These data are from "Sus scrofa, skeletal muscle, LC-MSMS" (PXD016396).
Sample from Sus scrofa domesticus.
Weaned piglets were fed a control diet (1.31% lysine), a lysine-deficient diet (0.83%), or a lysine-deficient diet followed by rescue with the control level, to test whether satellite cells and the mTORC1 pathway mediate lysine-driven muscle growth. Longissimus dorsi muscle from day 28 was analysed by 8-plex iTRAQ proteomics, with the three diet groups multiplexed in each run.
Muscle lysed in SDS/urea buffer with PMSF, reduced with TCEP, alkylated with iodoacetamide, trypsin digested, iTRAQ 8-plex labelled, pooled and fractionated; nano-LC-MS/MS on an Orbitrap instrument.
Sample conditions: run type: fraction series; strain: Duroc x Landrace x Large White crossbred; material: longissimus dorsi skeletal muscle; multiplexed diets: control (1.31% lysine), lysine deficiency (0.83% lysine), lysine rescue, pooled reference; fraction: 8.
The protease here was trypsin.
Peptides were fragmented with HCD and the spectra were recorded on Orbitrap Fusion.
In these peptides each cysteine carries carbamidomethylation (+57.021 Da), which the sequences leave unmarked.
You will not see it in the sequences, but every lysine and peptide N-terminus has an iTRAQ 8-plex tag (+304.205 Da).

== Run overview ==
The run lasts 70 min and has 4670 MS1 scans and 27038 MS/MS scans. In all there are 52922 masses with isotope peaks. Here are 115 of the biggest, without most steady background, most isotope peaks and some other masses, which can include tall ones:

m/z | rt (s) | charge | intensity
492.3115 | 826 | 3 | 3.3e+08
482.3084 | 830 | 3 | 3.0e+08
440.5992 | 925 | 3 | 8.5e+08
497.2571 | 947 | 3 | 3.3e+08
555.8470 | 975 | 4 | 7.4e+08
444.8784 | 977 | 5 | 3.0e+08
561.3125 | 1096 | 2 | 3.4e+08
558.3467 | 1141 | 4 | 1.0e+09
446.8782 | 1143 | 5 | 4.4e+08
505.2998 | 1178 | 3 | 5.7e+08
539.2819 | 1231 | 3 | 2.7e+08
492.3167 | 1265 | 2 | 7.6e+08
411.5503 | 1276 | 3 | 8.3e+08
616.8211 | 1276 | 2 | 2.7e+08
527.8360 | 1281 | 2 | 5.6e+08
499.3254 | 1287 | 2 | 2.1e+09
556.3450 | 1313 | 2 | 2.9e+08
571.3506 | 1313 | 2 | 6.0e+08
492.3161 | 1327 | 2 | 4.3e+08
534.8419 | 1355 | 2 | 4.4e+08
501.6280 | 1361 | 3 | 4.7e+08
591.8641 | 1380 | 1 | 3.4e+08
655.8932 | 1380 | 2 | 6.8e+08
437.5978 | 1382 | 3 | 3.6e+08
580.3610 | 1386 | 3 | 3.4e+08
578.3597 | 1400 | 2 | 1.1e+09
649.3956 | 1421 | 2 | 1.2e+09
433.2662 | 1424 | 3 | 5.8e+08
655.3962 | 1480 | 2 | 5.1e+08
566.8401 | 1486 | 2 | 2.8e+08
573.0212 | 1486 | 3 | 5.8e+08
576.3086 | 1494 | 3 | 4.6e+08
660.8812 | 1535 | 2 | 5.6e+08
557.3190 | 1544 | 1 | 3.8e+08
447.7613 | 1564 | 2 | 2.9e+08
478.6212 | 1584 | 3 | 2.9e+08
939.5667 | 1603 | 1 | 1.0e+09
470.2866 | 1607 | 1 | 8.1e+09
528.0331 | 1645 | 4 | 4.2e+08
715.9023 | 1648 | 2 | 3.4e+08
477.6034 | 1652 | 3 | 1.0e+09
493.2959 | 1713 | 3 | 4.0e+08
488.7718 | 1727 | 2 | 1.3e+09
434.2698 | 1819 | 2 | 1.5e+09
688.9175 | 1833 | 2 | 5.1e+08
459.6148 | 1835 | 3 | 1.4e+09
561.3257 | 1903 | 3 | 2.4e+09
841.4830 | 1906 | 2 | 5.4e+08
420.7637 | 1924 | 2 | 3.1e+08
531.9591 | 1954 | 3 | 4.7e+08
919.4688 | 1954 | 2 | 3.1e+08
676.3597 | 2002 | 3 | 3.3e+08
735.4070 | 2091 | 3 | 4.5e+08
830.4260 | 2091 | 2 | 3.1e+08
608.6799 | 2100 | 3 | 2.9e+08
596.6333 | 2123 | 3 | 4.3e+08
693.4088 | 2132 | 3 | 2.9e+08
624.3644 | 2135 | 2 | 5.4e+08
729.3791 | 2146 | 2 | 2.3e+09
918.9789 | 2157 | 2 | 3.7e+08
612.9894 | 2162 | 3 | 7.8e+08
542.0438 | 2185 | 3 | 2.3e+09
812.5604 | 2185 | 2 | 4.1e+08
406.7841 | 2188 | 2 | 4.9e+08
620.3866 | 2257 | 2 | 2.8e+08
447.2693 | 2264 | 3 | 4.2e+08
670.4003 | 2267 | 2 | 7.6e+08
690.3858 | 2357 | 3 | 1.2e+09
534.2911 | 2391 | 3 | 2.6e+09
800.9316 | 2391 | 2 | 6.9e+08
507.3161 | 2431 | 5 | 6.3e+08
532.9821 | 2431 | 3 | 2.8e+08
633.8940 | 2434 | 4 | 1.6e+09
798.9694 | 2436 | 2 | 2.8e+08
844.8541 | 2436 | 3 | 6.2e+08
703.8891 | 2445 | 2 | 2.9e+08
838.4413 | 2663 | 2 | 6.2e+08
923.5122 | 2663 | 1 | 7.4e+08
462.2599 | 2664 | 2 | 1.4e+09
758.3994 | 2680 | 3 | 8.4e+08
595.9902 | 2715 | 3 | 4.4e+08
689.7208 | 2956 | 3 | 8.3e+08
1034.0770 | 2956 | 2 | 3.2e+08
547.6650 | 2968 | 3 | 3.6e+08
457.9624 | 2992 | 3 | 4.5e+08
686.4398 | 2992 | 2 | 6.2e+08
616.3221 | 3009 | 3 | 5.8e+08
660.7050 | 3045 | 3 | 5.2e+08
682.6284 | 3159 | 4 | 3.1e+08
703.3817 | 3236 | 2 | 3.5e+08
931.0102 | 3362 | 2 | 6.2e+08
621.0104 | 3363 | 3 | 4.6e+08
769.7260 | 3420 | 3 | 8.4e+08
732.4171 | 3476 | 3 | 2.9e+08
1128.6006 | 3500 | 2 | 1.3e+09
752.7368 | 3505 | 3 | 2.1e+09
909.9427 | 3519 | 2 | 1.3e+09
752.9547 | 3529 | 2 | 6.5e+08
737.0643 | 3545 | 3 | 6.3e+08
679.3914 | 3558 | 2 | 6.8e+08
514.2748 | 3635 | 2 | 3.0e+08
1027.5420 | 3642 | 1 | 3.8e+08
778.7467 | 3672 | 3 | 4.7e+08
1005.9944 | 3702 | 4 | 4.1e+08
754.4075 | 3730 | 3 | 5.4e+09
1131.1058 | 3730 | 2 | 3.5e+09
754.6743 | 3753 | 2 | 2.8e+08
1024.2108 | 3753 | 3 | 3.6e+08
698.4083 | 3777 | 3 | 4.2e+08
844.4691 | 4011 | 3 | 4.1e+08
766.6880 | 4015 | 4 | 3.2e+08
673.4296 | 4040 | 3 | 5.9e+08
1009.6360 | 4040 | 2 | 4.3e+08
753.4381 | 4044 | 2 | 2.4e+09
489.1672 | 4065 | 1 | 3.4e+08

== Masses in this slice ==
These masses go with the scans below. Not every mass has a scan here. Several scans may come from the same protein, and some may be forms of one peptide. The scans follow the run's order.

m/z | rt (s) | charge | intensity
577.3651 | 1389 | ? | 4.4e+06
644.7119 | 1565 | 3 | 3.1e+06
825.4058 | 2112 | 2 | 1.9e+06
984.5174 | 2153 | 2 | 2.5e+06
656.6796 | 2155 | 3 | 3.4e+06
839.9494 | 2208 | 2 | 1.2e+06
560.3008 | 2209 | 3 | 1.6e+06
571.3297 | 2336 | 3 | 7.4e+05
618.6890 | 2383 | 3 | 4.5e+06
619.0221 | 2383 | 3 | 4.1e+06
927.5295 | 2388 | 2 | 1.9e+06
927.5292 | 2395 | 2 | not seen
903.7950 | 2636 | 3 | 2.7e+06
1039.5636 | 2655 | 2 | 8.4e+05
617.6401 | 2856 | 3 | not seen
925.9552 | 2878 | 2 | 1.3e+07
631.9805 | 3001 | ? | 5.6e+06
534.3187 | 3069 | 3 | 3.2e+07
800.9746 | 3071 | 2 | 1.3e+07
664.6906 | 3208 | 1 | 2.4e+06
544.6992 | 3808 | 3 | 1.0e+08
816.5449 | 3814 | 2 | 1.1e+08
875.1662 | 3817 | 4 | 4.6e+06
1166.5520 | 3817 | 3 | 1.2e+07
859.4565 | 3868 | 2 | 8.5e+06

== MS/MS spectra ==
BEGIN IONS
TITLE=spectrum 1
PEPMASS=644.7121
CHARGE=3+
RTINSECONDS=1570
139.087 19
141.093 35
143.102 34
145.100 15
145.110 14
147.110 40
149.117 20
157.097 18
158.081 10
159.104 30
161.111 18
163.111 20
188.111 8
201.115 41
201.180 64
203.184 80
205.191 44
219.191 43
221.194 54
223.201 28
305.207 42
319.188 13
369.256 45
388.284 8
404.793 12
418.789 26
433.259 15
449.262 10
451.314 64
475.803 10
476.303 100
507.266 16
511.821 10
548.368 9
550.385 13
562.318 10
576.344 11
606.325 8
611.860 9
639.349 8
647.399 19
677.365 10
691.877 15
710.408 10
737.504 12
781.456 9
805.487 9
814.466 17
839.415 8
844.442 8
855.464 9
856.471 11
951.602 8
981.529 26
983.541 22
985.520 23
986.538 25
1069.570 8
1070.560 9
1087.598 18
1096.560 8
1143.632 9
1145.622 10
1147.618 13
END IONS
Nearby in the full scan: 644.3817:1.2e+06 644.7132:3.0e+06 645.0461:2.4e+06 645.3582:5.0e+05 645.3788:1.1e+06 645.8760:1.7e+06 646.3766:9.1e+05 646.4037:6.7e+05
Annotation: 305.207: whole tag; 369.256: b1^2+; 418.789: b2^2+; 451.314: y1; 476.303: b3^2+; 511.821: b4^2+; 550.385: y2; 576.344: b5^2+; 611.860: b6^2+; 691.877: b7^2+; 710.408: y3; 737.504: b1; 781.456: y4; 951.602: b3; 981.529: y6; 1096.560: y7
What it could be:
- KVN(+0.98)AEACVK, 99%
From: Titin (A0A480SN35)

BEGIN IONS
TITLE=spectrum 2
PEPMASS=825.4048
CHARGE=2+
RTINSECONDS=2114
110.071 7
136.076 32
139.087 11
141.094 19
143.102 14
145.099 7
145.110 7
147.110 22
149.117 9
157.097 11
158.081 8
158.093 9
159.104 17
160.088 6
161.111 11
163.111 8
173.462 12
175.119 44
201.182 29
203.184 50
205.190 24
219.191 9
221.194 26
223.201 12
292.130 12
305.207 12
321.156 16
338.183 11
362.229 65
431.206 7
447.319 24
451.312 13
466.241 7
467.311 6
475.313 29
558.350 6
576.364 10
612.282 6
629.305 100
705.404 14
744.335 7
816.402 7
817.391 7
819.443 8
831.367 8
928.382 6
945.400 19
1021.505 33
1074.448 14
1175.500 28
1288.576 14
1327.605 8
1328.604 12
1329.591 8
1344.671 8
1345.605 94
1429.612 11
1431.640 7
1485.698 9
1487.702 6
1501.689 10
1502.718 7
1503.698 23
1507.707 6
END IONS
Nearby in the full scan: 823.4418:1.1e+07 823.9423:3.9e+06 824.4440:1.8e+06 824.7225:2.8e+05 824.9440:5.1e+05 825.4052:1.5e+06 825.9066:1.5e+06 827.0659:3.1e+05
Annotation: 136.076: Imm-Y; 158.093: y1-NH3; 175.119: y1; 292.130: YQ internal; 321.156: y2-NH3; 338.183: y2; 362.229: b1; 447.319: a2; 466.241: y3; 475.313: b2; 558.350: b3-H2O; 576.364: b3; 612.282: y4-NH3; 629.305: y4; 705.404: b4; 744.335: y5; 816.402: parent-H2O^2+; 819.443: b5; 831.367: y6; 928.382: y7-NH3; 945.400: y7; 1021.505: b7; 1074.448: y8; 1175.500: y9; 1288.576: y10
What it could be:
- GLTENSDYQYR, 99%
From: Titin (A0A480SN35)

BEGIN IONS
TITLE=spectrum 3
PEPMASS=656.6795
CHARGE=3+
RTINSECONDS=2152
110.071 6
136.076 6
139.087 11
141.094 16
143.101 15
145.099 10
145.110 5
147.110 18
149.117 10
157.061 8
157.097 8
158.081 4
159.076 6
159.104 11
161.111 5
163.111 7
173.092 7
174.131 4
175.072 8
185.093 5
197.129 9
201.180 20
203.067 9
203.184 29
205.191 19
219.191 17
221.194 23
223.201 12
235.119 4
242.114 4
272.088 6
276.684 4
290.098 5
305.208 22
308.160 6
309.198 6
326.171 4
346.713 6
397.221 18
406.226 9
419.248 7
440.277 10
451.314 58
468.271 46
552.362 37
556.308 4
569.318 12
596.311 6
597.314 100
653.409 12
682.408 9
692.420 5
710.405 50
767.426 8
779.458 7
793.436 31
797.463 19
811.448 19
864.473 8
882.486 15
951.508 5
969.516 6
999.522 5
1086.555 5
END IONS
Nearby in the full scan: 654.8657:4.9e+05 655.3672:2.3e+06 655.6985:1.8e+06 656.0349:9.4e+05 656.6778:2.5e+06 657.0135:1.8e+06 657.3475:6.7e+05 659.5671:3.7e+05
Annotation: 136.076: Imm-Y; 157.061: SS-H2O internal; 159.076: AS internal; 173.092: TA internal; 175.072: SS internal; 203.067: SN(+0.98) internal; 272.088: SN(+0.98)S-H2O internal; 276.684: y2^2+; 290.098: SN(+0.98)S internal; 346.713: y4-H2O^2+; 440.277: a1; 451.314: y1; 468.271: b1; 552.362: y2; 569.318: a2; 597.314: b2; 653.409: y3; 682.408: a3; 692.420: y4-H2O; 710.405: b3; 779.458: y5-H2O; 793.436: b4-H2O; 797.463: y5; 811.448: b4; 864.473: b5-H2O; 882.486: b5; 951.508: b6-H2O; 969.516: b6; 999.522: y7; 1086.555: y8
What it could be:
- YEITASN(+0.98)SSGTTK, 95%
From: Titin (A0A480SN35)

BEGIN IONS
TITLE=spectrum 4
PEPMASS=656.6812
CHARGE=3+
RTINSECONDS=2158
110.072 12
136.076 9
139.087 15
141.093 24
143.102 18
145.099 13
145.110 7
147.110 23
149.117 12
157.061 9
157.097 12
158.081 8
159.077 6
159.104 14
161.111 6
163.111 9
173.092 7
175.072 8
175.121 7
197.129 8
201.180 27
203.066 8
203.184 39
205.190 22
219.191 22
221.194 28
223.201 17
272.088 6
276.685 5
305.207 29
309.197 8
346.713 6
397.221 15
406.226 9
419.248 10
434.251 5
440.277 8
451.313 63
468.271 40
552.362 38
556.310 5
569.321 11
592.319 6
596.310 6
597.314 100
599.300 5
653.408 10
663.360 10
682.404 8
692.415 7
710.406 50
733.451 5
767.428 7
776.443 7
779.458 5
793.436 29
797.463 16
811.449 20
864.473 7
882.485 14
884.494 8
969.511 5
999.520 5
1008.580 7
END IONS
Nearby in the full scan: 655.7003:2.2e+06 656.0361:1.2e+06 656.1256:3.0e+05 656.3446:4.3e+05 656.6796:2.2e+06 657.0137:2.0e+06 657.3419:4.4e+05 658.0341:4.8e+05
The same precursor as scan 3 and at about the same time. The peaks in common include scan 3's b5, b6, y1, y2, y2^2+, y3, y5 and y7.
Annotation: 136.076: Imm-Y; 157.061: SS-H2O internal; 159.077: AS internal; 173.092: TA internal; 175.072: SS internal; 203.066: SN(+0.98) internal; 276.685: y2^2+; 346.713: y4-H2O^2+; 440.277: a1; 451.313: y1; 468.271: b1; 552.362: y2; 569.321: a2; 597.314: b2; 653.408: y3; 682.404: a3; 692.415: y4-H2O; 710.406: b3; 779.458: y5-H2O; 793.436: b4-H2O; 797.463: y5; 811.449: b4; 864.473: b5-H2O; 882.485: b5; 884.494: y6; 969.511: b6; 999.520: y7
What it could be:
- YEITASN(+0.98)SSGTTK, 95%
From: Titin (A0A480SN35)

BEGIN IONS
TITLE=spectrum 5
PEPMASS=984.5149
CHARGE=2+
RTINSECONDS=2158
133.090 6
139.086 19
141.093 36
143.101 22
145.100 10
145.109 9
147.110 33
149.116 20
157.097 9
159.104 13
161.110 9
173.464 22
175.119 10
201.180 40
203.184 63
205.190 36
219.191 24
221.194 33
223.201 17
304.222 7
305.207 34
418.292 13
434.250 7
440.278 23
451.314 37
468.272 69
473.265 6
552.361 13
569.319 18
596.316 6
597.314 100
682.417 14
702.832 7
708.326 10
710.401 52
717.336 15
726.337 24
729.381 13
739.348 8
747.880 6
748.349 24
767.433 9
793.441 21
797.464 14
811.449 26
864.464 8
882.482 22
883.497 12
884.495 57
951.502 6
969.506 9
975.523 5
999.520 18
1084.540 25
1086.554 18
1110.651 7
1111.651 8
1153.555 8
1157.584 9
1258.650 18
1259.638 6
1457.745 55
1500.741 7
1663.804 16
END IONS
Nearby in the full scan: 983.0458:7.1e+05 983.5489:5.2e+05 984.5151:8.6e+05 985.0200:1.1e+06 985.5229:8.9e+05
The same neutral mass as scan 3, at another charge and at about the same time. Recurring here: that scan's b4, b5, b6, y1, y2, y5, y7 and y8.
Annotation: 440.278: a1; 451.314: y1; 468.272: b1; 552.361: y2; 569.319: a2; 597.314: b2; 710.401: b3; 793.441: b4-H2O; 797.464: y5; 811.449: b4; 864.464: b5-H2O; 882.482: b5; 884.495: y6; 951.502: b6-H2O; 969.506: b6; 975.523: parent-H2O^2+; 999.520: y7; 1084.540: b7; 1086.554: y8; 1153.555: b8-H2O; 1157.584: y9; 1258.650: y10; 1500.741: y12
What it could be:
- YEITASN(+0.98)SSGTTK, 99%
From: Titin (A0A480SN35)

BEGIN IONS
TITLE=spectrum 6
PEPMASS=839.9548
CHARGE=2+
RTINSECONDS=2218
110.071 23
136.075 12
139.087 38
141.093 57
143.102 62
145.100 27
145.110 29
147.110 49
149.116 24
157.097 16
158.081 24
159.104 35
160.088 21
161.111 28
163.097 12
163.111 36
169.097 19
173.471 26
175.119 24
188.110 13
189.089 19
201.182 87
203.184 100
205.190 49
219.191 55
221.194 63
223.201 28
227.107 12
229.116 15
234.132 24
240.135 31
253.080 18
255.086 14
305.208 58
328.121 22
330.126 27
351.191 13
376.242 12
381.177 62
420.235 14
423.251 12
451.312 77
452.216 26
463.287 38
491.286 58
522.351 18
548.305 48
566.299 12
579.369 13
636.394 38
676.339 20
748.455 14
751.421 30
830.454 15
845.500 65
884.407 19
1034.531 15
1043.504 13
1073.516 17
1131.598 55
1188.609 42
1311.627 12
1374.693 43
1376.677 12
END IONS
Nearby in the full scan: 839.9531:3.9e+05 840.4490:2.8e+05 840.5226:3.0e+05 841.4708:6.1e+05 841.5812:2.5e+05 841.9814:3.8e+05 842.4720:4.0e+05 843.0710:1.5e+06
Annotation: 305.208: whole tag; 381.177: PPAD internal; 451.312: y1; 463.287: a1; 491.286: b1; 522.351: y2; 548.305: b2; 566.299: y9^2+; 579.369: y3; 636.394: y4; 751.421: y5; 1034.531: y8; 1043.504: b7; 1131.598: y9; 1188.609: y10
What it could be:
- WGPPADDGGAK, 99%
From: Titin (A0A480SN35)

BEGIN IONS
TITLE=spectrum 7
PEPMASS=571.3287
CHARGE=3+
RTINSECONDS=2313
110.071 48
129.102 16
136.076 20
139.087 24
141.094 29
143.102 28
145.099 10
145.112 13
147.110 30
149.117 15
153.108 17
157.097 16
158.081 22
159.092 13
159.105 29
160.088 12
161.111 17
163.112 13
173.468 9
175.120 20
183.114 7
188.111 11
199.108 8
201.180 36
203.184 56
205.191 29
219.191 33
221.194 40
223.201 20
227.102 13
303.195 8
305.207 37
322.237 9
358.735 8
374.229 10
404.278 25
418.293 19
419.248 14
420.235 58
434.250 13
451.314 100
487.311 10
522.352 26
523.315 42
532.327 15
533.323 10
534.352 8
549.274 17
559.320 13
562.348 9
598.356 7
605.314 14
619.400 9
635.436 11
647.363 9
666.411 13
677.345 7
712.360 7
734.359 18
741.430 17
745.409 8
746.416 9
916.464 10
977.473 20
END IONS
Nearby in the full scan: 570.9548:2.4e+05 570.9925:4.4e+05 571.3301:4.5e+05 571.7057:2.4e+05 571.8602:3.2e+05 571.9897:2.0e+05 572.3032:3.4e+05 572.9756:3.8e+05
Annotation: 358.735: y4^2+; 420.235: b1; 451.314: y1; 522.352: y2; 598.356: y9^2+; 619.400: y3; 745.409: b4
What it could be:
- DPIDPPGPPAK, 99%
From: Titin (A0A480SN35)

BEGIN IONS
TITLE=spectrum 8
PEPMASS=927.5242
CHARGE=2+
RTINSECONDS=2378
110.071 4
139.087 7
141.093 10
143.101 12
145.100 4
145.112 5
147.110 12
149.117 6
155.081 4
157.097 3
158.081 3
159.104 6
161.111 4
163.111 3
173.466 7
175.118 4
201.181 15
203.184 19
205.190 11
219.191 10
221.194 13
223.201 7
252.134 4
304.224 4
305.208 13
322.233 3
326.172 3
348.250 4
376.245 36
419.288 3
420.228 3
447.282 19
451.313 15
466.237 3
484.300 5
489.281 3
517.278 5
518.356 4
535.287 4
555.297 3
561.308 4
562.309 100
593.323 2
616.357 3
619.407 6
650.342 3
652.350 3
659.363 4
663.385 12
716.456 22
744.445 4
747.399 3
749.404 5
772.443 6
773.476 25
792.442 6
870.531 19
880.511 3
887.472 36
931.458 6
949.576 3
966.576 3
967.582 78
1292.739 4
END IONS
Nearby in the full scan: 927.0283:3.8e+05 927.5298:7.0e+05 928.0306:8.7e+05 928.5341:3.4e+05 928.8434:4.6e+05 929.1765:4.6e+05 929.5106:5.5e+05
Compared with scan 7, the neutral mass is about 142.07 Da heavier. Shared peaks include that scan's y1 and y3. Moved by the same mass: scan 7's b1 to 562.309 (b3 here), b4 to 887.472 (b6 here).
Annotation: 155.081: PG internal; 252.134: PPG internal; 305.208: whole tag; 348.250: a1; 376.245: b1; 419.288: a2; 447.282: b2; 451.313: y1; 484.300: y7^2+; 562.309: b3; 619.407: y3; 659.363: b4; 716.456: y4; 772.443: b5; 773.476: y5; 870.531: y6; 887.472: b6; 967.582: y7; 1292.739: y10
What it could be:
- AADPIDPPGPPAK, 99%
From: Titin (A0A480SN35)

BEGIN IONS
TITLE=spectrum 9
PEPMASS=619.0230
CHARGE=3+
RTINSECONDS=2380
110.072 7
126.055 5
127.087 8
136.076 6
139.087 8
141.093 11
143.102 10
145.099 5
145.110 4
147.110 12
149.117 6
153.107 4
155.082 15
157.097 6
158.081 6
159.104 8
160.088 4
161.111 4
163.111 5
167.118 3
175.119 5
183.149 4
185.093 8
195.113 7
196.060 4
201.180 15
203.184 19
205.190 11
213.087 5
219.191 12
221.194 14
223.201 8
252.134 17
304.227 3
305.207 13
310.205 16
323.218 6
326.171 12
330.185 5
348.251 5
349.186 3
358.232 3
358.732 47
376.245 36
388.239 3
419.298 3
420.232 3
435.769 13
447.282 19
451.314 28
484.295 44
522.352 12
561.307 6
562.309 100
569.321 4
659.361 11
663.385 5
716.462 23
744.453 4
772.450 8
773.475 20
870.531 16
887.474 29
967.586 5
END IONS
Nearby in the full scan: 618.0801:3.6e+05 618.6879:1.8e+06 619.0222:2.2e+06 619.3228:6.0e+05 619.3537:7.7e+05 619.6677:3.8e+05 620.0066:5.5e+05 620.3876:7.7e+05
Annotation: 127.087: PG-CO internal; 155.082: PG internal; 167.118: PP-CO internal; 195.113: PP internal; 213.087: DP internal; 252.134: PPG internal; 310.205: y3^2+; 326.171: DPI internal; 348.251: a1; 349.186: PPGP internal; 358.732: y4^2+; 376.245: b1; 435.769: y6^2+; 447.282: b2; 451.314: y1; 484.295: y7^2+; 522.352: y2; 562.309: b3; 659.361: b4; 716.462: y4; 744.453: a5; 772.450: b5; 773.475: y5; 870.531: y6; 887.474: b6; 967.586: y7
What it could be:
- AADPIDPPGPPAK isolated at M+1, 99%
From: Titin (A0A480SN35)

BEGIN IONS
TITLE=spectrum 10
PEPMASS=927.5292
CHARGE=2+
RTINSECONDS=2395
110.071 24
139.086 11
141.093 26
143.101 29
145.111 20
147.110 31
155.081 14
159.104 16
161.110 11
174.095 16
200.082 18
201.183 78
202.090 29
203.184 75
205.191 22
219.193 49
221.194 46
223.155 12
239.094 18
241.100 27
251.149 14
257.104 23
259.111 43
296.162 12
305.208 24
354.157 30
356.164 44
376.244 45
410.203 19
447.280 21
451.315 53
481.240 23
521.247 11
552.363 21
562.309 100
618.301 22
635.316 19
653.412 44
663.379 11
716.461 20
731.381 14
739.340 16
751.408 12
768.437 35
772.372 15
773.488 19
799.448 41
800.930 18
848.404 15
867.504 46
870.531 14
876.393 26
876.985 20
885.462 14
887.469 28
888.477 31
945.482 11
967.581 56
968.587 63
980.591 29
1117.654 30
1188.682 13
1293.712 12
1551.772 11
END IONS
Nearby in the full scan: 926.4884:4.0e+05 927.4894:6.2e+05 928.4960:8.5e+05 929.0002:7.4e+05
The same precursor as scan 8 and at about the same time. Shared peaks include that scan's b2, b3, b6, y1, y4, y5, y6 and y7.
Annotation: 305.208: whole tag; 376.244: b1; 447.280: b2; 451.315: y1; 562.309: b3; 716.461: y4; 731.381: y12-NH3^2+; 773.488: y5; 870.531: y6; 887.469: b6; 888.477: b6 M+1; 967.581: y7; 968.587: y7 M+1
What it could be:
- AADPIDPPGPPAK, 99%
From: Titin (A0A480SN35)

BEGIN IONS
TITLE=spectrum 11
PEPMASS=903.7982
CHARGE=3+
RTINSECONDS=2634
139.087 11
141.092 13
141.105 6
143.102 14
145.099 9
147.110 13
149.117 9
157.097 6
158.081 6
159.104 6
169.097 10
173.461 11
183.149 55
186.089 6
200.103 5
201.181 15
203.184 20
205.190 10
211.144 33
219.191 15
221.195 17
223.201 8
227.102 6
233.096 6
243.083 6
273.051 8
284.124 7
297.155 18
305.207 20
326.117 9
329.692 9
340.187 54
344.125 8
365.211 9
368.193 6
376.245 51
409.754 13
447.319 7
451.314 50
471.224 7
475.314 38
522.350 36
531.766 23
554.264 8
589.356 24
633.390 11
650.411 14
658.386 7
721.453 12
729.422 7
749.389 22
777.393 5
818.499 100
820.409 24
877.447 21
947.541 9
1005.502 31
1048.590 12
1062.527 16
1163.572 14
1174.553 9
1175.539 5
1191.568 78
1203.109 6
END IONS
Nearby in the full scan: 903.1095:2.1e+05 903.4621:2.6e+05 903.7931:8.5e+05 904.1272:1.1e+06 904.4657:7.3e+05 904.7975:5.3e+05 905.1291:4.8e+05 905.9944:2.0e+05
Annotation: 169.097: PA internal; 183.149: PI-CO internal; 200.103: AQ internal; 211.144: PI internal; 227.102: EP internal; 233.096: MT internal; 284.124: GEP internal; 297.155: PAQ internal; 340.187: EPI internal; 368.193: PAQA internal; 376.245: b1; 409.754: y5^2+; 447.319: a2; 451.314: y1; 471.224: PIEM internal; 475.314: b2; 522.350: y2; 589.356: b3; 633.390: y3-NH3; 650.411: y3; 721.453: y4; 749.389: b4; 818.499: y5; 877.447: b6; 947.541: y6; 1005.502: b7; 1048.590: y7; 1062.527: b8; 1163.572: a9; 1174.553: b9-NH3; 1191.568: b9
What it could be:
- AVNCAGQGEPIEMTEPAQAK, 99%
From: Titin (A0A480SN35)

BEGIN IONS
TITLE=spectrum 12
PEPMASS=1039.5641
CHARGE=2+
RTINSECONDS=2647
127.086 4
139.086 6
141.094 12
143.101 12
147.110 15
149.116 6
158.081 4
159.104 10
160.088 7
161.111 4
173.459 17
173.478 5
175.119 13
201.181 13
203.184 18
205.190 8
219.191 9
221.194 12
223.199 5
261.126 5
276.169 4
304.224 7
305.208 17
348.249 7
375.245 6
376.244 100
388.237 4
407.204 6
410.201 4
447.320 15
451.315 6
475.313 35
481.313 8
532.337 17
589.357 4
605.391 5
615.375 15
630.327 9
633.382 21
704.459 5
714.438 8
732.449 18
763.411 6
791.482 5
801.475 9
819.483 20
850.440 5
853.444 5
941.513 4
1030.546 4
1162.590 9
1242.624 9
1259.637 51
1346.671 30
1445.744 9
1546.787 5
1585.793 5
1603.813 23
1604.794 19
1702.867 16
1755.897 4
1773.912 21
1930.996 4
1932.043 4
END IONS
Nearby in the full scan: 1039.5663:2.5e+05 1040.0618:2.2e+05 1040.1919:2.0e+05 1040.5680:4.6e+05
Annotation: 175.119: y1; 276.169: y2; 348.249: a1; 376.244: b1; 407.204: y3; 410.201: PPSQ internal; 447.320: a2; 475.313: b2; 532.337: b3; 605.391: a4; 615.375: b4-H2O; 630.327: y12^2+; 633.382: b4; 704.459: a5; 714.438: b5-H2O; 732.449: b5; 763.411: y7; 801.475: b6-H2O; 819.483: b6; 850.440: y8; 1030.546: parent-H2O^2+; 1162.590: y11; 1242.624: y12-NH3; 1259.637: y12; 1346.671: y13; 1445.744: y14; 1546.787: y15; 1585.793: y16-H2O; 1603.813: y16; 1702.867: y17
What it could be:
- AVGTVSPPSQSSGVIMTR, 99%
From: Titin (A0A480SN35)

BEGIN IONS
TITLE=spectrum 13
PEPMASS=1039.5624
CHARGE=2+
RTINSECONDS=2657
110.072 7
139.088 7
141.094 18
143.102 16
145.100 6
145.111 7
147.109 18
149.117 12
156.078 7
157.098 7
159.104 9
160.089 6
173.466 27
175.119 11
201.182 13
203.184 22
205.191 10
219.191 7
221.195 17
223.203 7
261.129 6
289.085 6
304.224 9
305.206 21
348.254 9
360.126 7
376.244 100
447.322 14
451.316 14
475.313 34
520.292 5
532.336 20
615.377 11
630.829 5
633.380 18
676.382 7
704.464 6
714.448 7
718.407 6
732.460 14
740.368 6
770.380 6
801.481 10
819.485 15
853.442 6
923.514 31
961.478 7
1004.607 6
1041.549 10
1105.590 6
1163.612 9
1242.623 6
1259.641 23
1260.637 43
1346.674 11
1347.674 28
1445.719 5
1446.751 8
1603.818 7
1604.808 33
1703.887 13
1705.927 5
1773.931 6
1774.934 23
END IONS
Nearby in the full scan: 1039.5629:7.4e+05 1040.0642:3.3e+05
The same precursor as scan 12 and at about the same time. Recurring here: scan 12's b4, b5, b6, y1, y12, y13, y14 and y16.
Annotation: 175.119: y1; 348.254: a1; 376.244: b1; 447.322: a2; 475.313: b2; 520.292: y4; 532.336: b3; 615.377: b4-H2O; 633.380: b4; 676.382: y6; 704.464: a5; 714.448: b5-H2O; 732.460: b5; 801.481: b6-H2O; 819.485: b6; 961.478: y9-NH3; 1242.623: y12-NH3; 1259.641: y12; 1346.674: y13; 1445.719: y14; 1603.818: y16
What it could be:
- AVGTVSPPSQSSGVIMTR, 99%
From: Titin (A0A480SN35)

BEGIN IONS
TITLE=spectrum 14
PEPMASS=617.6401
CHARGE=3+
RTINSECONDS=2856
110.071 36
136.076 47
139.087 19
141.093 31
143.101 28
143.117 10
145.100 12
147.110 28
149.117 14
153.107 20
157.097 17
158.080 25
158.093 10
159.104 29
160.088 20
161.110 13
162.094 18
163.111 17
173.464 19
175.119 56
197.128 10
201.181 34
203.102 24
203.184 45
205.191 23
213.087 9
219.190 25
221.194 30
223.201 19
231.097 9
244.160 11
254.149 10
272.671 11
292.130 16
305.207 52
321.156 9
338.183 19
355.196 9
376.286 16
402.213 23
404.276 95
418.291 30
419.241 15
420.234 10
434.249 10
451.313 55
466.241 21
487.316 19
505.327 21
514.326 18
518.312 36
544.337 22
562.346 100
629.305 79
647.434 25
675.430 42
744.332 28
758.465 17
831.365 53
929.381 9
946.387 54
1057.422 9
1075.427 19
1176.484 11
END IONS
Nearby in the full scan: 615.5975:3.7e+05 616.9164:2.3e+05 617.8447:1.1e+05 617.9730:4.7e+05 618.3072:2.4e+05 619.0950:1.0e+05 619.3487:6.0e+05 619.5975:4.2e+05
Against scan 2, this peptide measures about 201.10 Da heavier. Recurring here: scan 2's y1, y2, y3, y4, y5 and y6.
Annotation: 136.076: Imm-Y; 158.093: y1-NH3; 175.119: y1; 203.102: TE-CO internal; 213.087: TE-H2O internal; 231.097: TE internal; 292.130: YQ internal; 321.156: y2-NH3; 338.183: y2; 376.286: a1; 404.276: b1; 466.241: y3; 487.316: b2-H2O; 505.327: b2; 544.337: b3-H2O; 562.346: b3; 629.305: y4; 675.430: b4; 744.332: y5; 758.465: b5-H2O; 831.365: y6; 946.387: y7; 1057.422: y8-H2O; 1075.427: y8; 1176.484: y9
What it could be:
- VTGLTEN(+0.98)SDYQYR, 99%
From: Titin (A0A480SN35)

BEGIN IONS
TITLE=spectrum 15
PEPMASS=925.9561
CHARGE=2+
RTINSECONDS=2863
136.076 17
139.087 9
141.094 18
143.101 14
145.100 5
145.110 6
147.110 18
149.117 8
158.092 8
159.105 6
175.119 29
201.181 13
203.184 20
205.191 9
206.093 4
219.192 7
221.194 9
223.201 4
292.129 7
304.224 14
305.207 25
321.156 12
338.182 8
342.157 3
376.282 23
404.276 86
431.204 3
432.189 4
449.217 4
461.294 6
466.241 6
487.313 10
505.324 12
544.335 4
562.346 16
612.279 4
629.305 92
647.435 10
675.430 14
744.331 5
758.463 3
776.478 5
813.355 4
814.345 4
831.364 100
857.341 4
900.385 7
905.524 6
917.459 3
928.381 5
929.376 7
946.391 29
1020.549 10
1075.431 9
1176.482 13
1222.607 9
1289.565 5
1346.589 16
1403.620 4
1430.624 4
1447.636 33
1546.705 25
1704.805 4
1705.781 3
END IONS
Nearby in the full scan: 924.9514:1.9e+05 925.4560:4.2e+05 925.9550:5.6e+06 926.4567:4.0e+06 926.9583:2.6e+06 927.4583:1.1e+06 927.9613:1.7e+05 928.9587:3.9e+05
Same neutral mass as scan 14, in a different charge state and at about the same time. Shared peaks include that scan's y2, y3, y4, y5, y6, y7, y8 and y9.
Annotation: 136.076: Imm-Y; 158.092: y1-NH3; 175.119: y1; 292.129: YQ internal; 321.156: y2-NH3; 338.182: y2; 376.282: a1; 404.276: b1; 449.217: y3-NH3; 466.241: y3; 487.313: b2-H2O; 505.324: b2; 544.335: b3-H2O; 562.346: b3; 612.279: y4-NH3; 629.305: y4; 647.435: a4; 675.430: b4; 744.331: y5; 758.463: b5-H2O; 776.478: b5; 813.355: y6-H2O; 814.345: y6-NH3; 831.364: y6; 905.524: b6; 928.381: y7-H2O; 946.391: y7; 1020.549: b7; 1075.431: y8; 1176.482: y9; 1222.607: b9; 1289.565: y10; 1346.589: y11; 1447.636: y12
What it could be:
- VTGLTEN(+0.98)SDYQYR, 99%
From: Titin (A0A480SN35)

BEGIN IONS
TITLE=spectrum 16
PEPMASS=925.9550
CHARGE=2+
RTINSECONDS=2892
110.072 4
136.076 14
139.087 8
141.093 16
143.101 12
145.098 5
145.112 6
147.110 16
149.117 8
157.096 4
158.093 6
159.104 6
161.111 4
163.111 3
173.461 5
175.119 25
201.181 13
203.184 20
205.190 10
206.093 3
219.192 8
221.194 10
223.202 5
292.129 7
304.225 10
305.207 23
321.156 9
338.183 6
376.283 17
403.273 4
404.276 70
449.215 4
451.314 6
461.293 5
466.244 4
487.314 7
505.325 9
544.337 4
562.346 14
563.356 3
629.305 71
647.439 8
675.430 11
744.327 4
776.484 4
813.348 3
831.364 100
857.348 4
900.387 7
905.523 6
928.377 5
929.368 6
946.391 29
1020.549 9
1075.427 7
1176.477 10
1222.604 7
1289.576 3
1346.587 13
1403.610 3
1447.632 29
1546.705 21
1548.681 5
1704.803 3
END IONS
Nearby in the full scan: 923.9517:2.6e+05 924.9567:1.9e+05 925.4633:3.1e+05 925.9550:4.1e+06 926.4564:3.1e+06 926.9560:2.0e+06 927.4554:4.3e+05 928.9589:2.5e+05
The same precursor as scan 15 and at about the same time. Recurring here: that scan's y5, y6, y7, y8, y9, y10, y11 and y12.
Annotation: 136.076: Imm-Y; 158.093: y1-NH3; 175.119: y1; 292.129: YQ internal; 321.156: y2-NH3; 338.183: y2; 376.283: a1; 404.276: b1; 449.215: y3-NH3; 466.244: y3; 487.314: b2-H2O; 505.325: b2; 544.337: b3-H2O; 562.346: b3; 629.305: y4; 647.439: a4; 675.430: b4; 744.327: y5; 776.484: b5; 813.348: y6-H2O; 831.364: y6; 905.523: b6; 928.377: y7-H2O; 929.368: y7-NH3; 946.391: y7; 1020.549: b7; 1075.427: y8; 1176.477: y9; 1222.604: b9; 1289.576: y10; 1346.587: y11; 1447.632: y12
What it could be:
- VTGLTEN(+0.98)SDYQYR, 99%
From: Titin (A0A480SN35)

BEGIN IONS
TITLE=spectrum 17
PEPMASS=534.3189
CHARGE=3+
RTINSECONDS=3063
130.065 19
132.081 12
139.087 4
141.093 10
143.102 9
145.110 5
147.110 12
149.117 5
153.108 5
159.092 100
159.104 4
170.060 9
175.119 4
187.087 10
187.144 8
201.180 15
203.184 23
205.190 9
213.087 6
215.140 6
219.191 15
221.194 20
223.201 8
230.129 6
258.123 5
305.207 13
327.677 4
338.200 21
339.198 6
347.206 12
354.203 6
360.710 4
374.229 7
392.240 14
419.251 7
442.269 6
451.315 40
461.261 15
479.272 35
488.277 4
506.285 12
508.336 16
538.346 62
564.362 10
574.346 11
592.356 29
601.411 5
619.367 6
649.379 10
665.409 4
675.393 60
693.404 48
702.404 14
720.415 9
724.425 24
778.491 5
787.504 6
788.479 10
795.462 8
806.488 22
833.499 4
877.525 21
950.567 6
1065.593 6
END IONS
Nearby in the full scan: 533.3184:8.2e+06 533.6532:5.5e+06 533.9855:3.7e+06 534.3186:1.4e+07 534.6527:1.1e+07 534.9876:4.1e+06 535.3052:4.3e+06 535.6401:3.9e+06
Annotation: 159.092: Imm-W; 230.129: AW-CO internal; 258.123: AW internal; 354.203: y3-NH3^2+; 392.240: b1; 451.315: y1; 461.261: b2-H2O; 479.272: b2; 538.346: y2; 564.362: a3; 574.346: b3-H2O; 592.356: b3; 665.409: a4; 675.393: b4-H2O; 693.404: b4; 724.425: y3; 778.491: a5; 788.479: b5-H2O; 795.462: y4; 806.488: b5; 877.525: b6
What it could be:
- SSITLAWSK, 99%
From: Titin (A0A480SN35)

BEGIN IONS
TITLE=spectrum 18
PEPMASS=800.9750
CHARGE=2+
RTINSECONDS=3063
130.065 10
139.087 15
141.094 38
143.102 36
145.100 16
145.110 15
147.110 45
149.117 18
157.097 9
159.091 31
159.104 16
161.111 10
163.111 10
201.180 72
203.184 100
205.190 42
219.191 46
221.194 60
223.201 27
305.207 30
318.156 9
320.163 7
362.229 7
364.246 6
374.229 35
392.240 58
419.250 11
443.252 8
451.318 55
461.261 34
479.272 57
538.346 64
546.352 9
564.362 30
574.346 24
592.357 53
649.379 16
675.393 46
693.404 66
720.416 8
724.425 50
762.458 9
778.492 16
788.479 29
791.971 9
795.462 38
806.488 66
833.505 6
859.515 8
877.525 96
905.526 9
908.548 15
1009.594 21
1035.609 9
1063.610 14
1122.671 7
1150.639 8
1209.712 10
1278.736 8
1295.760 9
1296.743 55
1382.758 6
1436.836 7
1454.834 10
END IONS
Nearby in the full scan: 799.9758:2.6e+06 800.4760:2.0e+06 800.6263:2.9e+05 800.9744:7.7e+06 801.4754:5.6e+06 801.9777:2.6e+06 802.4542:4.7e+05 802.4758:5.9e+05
Same neutral mass as scan 17, at another charge and at about the same time. Recurring here: that scan's b3, b4, b5, b6, y1, y2, y3 and y4.
Annotation: 159.091: Imm-W; 364.246: a1; 392.240: b1; 451.318: y1; 461.261: b2-H2O; 479.272: b2; 538.346: y2; 564.362: a3; 574.346: b3-H2O; 592.357: b3; 675.393: b4-H2O; 693.404: b4; 724.425: y3; 778.492: a5; 788.479: b5-H2O; 791.971: parent-H2O^2+; 795.462: y4; 806.488: b5; 859.515: b6-H2O; 877.525: b6; 908.548: y5; 1009.594: y6; 1035.609: a7; 1063.610: b7; 1122.671: y7; 1150.639: b8; 1209.712: y8
What it could be:
- SSITLAWSK, 99%
From: Titin (A0A480SN35)

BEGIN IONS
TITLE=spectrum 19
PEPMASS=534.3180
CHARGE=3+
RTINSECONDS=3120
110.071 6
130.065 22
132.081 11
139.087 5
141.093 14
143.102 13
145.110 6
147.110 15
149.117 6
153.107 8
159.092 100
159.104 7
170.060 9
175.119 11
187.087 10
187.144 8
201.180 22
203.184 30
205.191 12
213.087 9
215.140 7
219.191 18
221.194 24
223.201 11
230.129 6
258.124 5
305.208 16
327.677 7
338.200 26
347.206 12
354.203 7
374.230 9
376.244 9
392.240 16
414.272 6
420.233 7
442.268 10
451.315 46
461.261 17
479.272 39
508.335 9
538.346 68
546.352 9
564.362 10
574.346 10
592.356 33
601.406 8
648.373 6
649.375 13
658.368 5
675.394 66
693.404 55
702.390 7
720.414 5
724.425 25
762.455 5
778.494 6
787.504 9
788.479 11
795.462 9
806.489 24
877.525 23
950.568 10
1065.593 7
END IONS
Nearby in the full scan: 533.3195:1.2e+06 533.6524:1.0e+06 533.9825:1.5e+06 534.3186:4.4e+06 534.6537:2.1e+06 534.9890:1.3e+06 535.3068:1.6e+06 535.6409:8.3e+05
The same precursor as scan 17. The peaks in common include scan 17's b3, b4, b5, b6, y1, y2, y3 and y4.
Annotation: 159.092: Imm-W; 187.144: IT-CO internal; 215.140: IT internal; 230.129: AW-CO internal; 258.124: AW internal; 354.203: y3-NH3^2+; 392.240: b1; 451.315: y1; 461.261: b2-H2O; 479.272: b2; 538.346: y2; 564.362: a3; 574.346: b3-H2O; 592.356: b3; 675.394: b4-H2O; 693.404: b4; 724.425: y3; 778.494: a5; 788.479: b5-H2O; 795.462: y4; 806.489: b5; 877.525: b6
What it could be:
- SSITLAWSK, 99%
From: Titin (A0A480SN35)

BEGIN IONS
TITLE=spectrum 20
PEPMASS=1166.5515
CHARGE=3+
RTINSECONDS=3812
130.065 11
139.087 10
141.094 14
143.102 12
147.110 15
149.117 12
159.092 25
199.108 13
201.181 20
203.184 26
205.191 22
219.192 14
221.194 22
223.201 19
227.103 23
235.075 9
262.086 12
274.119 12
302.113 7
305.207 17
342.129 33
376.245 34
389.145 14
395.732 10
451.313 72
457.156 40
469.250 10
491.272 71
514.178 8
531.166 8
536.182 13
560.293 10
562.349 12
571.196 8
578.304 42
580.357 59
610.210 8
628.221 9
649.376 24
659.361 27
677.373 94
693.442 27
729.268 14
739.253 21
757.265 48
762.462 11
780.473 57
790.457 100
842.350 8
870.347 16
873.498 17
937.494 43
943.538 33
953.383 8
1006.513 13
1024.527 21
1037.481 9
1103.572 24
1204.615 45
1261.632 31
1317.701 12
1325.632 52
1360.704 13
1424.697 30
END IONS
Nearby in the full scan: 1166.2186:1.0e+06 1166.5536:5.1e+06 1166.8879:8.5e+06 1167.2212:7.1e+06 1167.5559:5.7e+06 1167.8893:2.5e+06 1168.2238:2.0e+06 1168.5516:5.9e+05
Annotation: 159.092: Imm-W; 199.108: PE-CO internal; 227.103: PE internal; 235.075: M(+15.99)S internal; 262.086: TC internal; 274.119: SW internal; 302.113: WD internal; 342.129: PED internal; 376.245: b1; 389.145: SWD internal; 451.313: y1; 457.156: PEDD internal; 491.272: b2; 514.178: PEDDG internal; 536.182: M(+15.99)SWD internal; 560.293: b3-H2O; 562.349: y2-H2O; 571.196: PEDDGG internal; 578.304: b3; 580.357: y2; 649.376: a4; 659.361: y8^2+; 677.373: b4; 693.442: y3; 762.462: y4-H2O; 780.473: y4; 790.457: b5; 873.498: b6-CH4SO; 937.494: b6; 943.538: y5; 1006.513: b7-H2O; 1024.527: b7; 1037.481: y16^2+; 1103.572: y6; 1204.615: y7; 1261.632: b9-CH4SO; 1317.701: y8; 1325.632: b9; 1360.704: b10-CH4SO; 1424.697: b10
What it could be:
- ADSVIM(+15.99)SWDVPEDDGGGEITCYSIEK, 99%
From: Titin (A0A480SN35)

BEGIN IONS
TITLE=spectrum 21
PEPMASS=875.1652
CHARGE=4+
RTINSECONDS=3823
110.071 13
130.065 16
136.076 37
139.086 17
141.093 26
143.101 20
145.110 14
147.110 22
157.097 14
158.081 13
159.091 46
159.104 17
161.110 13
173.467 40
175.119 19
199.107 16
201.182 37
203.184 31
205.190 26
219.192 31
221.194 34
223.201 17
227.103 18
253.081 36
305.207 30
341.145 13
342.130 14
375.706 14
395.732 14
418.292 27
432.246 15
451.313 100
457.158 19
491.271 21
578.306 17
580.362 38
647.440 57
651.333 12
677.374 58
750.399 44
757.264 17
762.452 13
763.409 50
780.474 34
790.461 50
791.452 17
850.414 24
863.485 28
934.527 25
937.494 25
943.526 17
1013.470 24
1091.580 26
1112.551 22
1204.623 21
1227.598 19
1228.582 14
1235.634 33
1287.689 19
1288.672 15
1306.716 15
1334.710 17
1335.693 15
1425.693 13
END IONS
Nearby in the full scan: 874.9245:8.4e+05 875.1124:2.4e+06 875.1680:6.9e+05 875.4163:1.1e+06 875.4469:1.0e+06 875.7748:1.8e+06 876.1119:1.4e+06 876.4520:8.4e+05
The same neutral mass as scan 20, in a different charge state and at about the same time. The peaks in common include that scan's b4, b5, b6, y1, y2, y4, y5 and y7.
Annotation: 136.076: Imm-Y; 159.091: Imm-W; 342.130: PED internal; 451.313: y1; 457.158: PEDD internal; 491.271: b2; 578.306: b3; 580.362: y2; 677.374: b4; 762.452: y4-H2O; 780.474: y4; 790.461: b5; 937.494: b6; 943.526: y5; 1204.623: y7; 1228.582: y19-H2O^2+
What it could be:
- ADSVIM(+15.99)SWDVPEDDGGGEITCYSIEK, 90%
From: Titin (A0A480SN35)

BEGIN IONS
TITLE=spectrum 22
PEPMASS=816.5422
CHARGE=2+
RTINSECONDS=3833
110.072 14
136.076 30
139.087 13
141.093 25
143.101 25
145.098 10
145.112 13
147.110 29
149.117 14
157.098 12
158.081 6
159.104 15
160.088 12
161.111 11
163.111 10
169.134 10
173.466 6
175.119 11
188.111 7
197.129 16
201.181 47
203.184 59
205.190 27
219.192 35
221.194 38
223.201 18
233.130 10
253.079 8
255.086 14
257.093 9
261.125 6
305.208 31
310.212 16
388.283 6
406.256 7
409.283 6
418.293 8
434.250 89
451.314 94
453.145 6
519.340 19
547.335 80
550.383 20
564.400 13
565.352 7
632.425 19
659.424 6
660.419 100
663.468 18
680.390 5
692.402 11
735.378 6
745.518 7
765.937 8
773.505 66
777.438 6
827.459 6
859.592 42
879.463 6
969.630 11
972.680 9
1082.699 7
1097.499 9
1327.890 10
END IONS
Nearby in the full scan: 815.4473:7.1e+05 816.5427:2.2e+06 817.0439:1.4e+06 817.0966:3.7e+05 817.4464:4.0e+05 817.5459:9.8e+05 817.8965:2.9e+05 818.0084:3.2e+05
Annotation: 169.134: PV-CO internal; 197.129: PV internal; 310.212: LPV internal; 406.256: a1; 434.250: b1; 451.314: y1; 519.340: a2; 547.335: b2; 550.383: y2; 632.425: a3; 660.419: b3; 663.468: y3; 745.518: y4-NH3; 773.505: b4; 859.592: y5; 969.630: b6; 972.680: y6; 1082.699: b7
What it could be:
- ELLLPVLVK, 99%
From: Titin (A0A480SN35)

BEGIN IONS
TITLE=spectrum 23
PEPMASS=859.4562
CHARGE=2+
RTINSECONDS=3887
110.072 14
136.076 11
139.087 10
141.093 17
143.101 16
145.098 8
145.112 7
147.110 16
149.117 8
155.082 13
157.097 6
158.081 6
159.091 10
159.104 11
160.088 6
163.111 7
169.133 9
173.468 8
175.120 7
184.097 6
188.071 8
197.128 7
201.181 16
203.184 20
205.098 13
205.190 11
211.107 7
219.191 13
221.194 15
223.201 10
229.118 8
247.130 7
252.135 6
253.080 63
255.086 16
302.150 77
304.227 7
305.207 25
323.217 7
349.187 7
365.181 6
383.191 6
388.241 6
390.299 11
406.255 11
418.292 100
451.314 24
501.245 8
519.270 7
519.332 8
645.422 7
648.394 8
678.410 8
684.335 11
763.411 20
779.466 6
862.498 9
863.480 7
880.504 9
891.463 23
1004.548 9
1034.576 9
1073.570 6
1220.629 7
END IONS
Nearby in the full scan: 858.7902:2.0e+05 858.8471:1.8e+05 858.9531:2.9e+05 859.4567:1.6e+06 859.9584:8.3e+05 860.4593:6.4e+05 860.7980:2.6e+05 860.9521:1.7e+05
Annotation: 136.076: Imm-Y; 159.091: Imm-W; 205.098: y1; 252.135: PGP internal; 302.150: y2; 349.187: PGPP internal; 383.191: PPST internal; 390.299: a1; 418.292: b1; 678.410: b3; 684.335: y6; 779.466: b4; 862.498: b5-H2O; 880.504: b5; 1034.576: b7
What it could be:
- LPYTTPGPPSTPW, 99%
From: Titin (A0A480SN35)

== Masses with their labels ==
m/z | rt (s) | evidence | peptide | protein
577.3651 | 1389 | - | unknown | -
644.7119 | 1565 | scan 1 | KVN(+0.98)AEACVK | Titin (A0A480SN35)
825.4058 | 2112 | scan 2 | GLTENSDYQYR | Titin (A0A480SN35)
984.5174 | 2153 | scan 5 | YEITASN(+0.98)SSGTTK | Titin (A0A480SN35)
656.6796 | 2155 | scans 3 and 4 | YEITASN(+0.98)SSGTTK | Titin (A0A480SN35)
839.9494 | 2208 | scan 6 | WGPPADDGGAK | Titin (A0A480SN35)
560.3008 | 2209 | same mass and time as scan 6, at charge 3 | WGPPADDGGAK | Titin (A0A480SN35)
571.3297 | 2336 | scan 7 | DPIDPPGPPAK | Titin (A0A480SN35)
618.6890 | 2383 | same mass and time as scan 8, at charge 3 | AADPIDPPGPPAK | Titin (A0A480SN35)
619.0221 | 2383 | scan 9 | AADPIDPPGPPAK isolated at M+1 | Titin (A0A480SN35)
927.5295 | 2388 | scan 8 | AADPIDPPGPPAK | Titin (A0A480SN35)
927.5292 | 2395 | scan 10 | AADPIDPPGPPAK | Titin (A0A480SN35)
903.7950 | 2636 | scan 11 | AVNCAGQGEPIEMTEPAQAK | Titin (A0A480SN35)
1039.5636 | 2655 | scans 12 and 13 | AVGTVSPPSQSSGVIMTR | Titin (A0A480SN35)
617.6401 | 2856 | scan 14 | VTGLTEN(+0.98)SDYQYR | Titin (A0A480SN35)
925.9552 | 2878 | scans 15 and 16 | VTGLTEN(+0.98)SDYQYR | Titin (A0A480SN35)
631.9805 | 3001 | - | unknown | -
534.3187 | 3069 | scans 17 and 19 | SSITLAWSK | Titin (A0A480SN35)
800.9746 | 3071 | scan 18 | SSITLAWSK | Titin (A0A480SN35)
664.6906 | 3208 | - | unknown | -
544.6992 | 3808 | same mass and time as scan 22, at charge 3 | ELLLPVLVK | Titin (A0A480SN35)
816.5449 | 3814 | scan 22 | ELLLPVLVK | Titin (A0A480SN35)
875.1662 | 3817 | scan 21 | ADSVIM(+15.99)SWDVPEDDGGGEITCYSIEK | Titin (A0A480SN35)
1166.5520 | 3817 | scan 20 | ADSVIM(+15.99)SWDVPEDDGGGEITCYSIEK | Titin (A0A480SN35)
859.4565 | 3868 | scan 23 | LPYTTPGPPSTPW | Titin (A0A480SN35)

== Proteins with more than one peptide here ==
- Scans 1, 2, 3, 4, 5, 6, 7, 8, 9, 10, 11, 12, 13, 14, 15, 16, 17, 18, 19, 20, 21, 22 and 23: 13 peptides of Titin (A0A480SN35). These scans cover residues 21235-21243, 21322-21334, 21440-21452, 21762-21772, 21902-21914, 21935-21947, 21956-21964, 22019-22038, 22446-22471, 22708-22725 and 23077-23085 of its 28113 residues.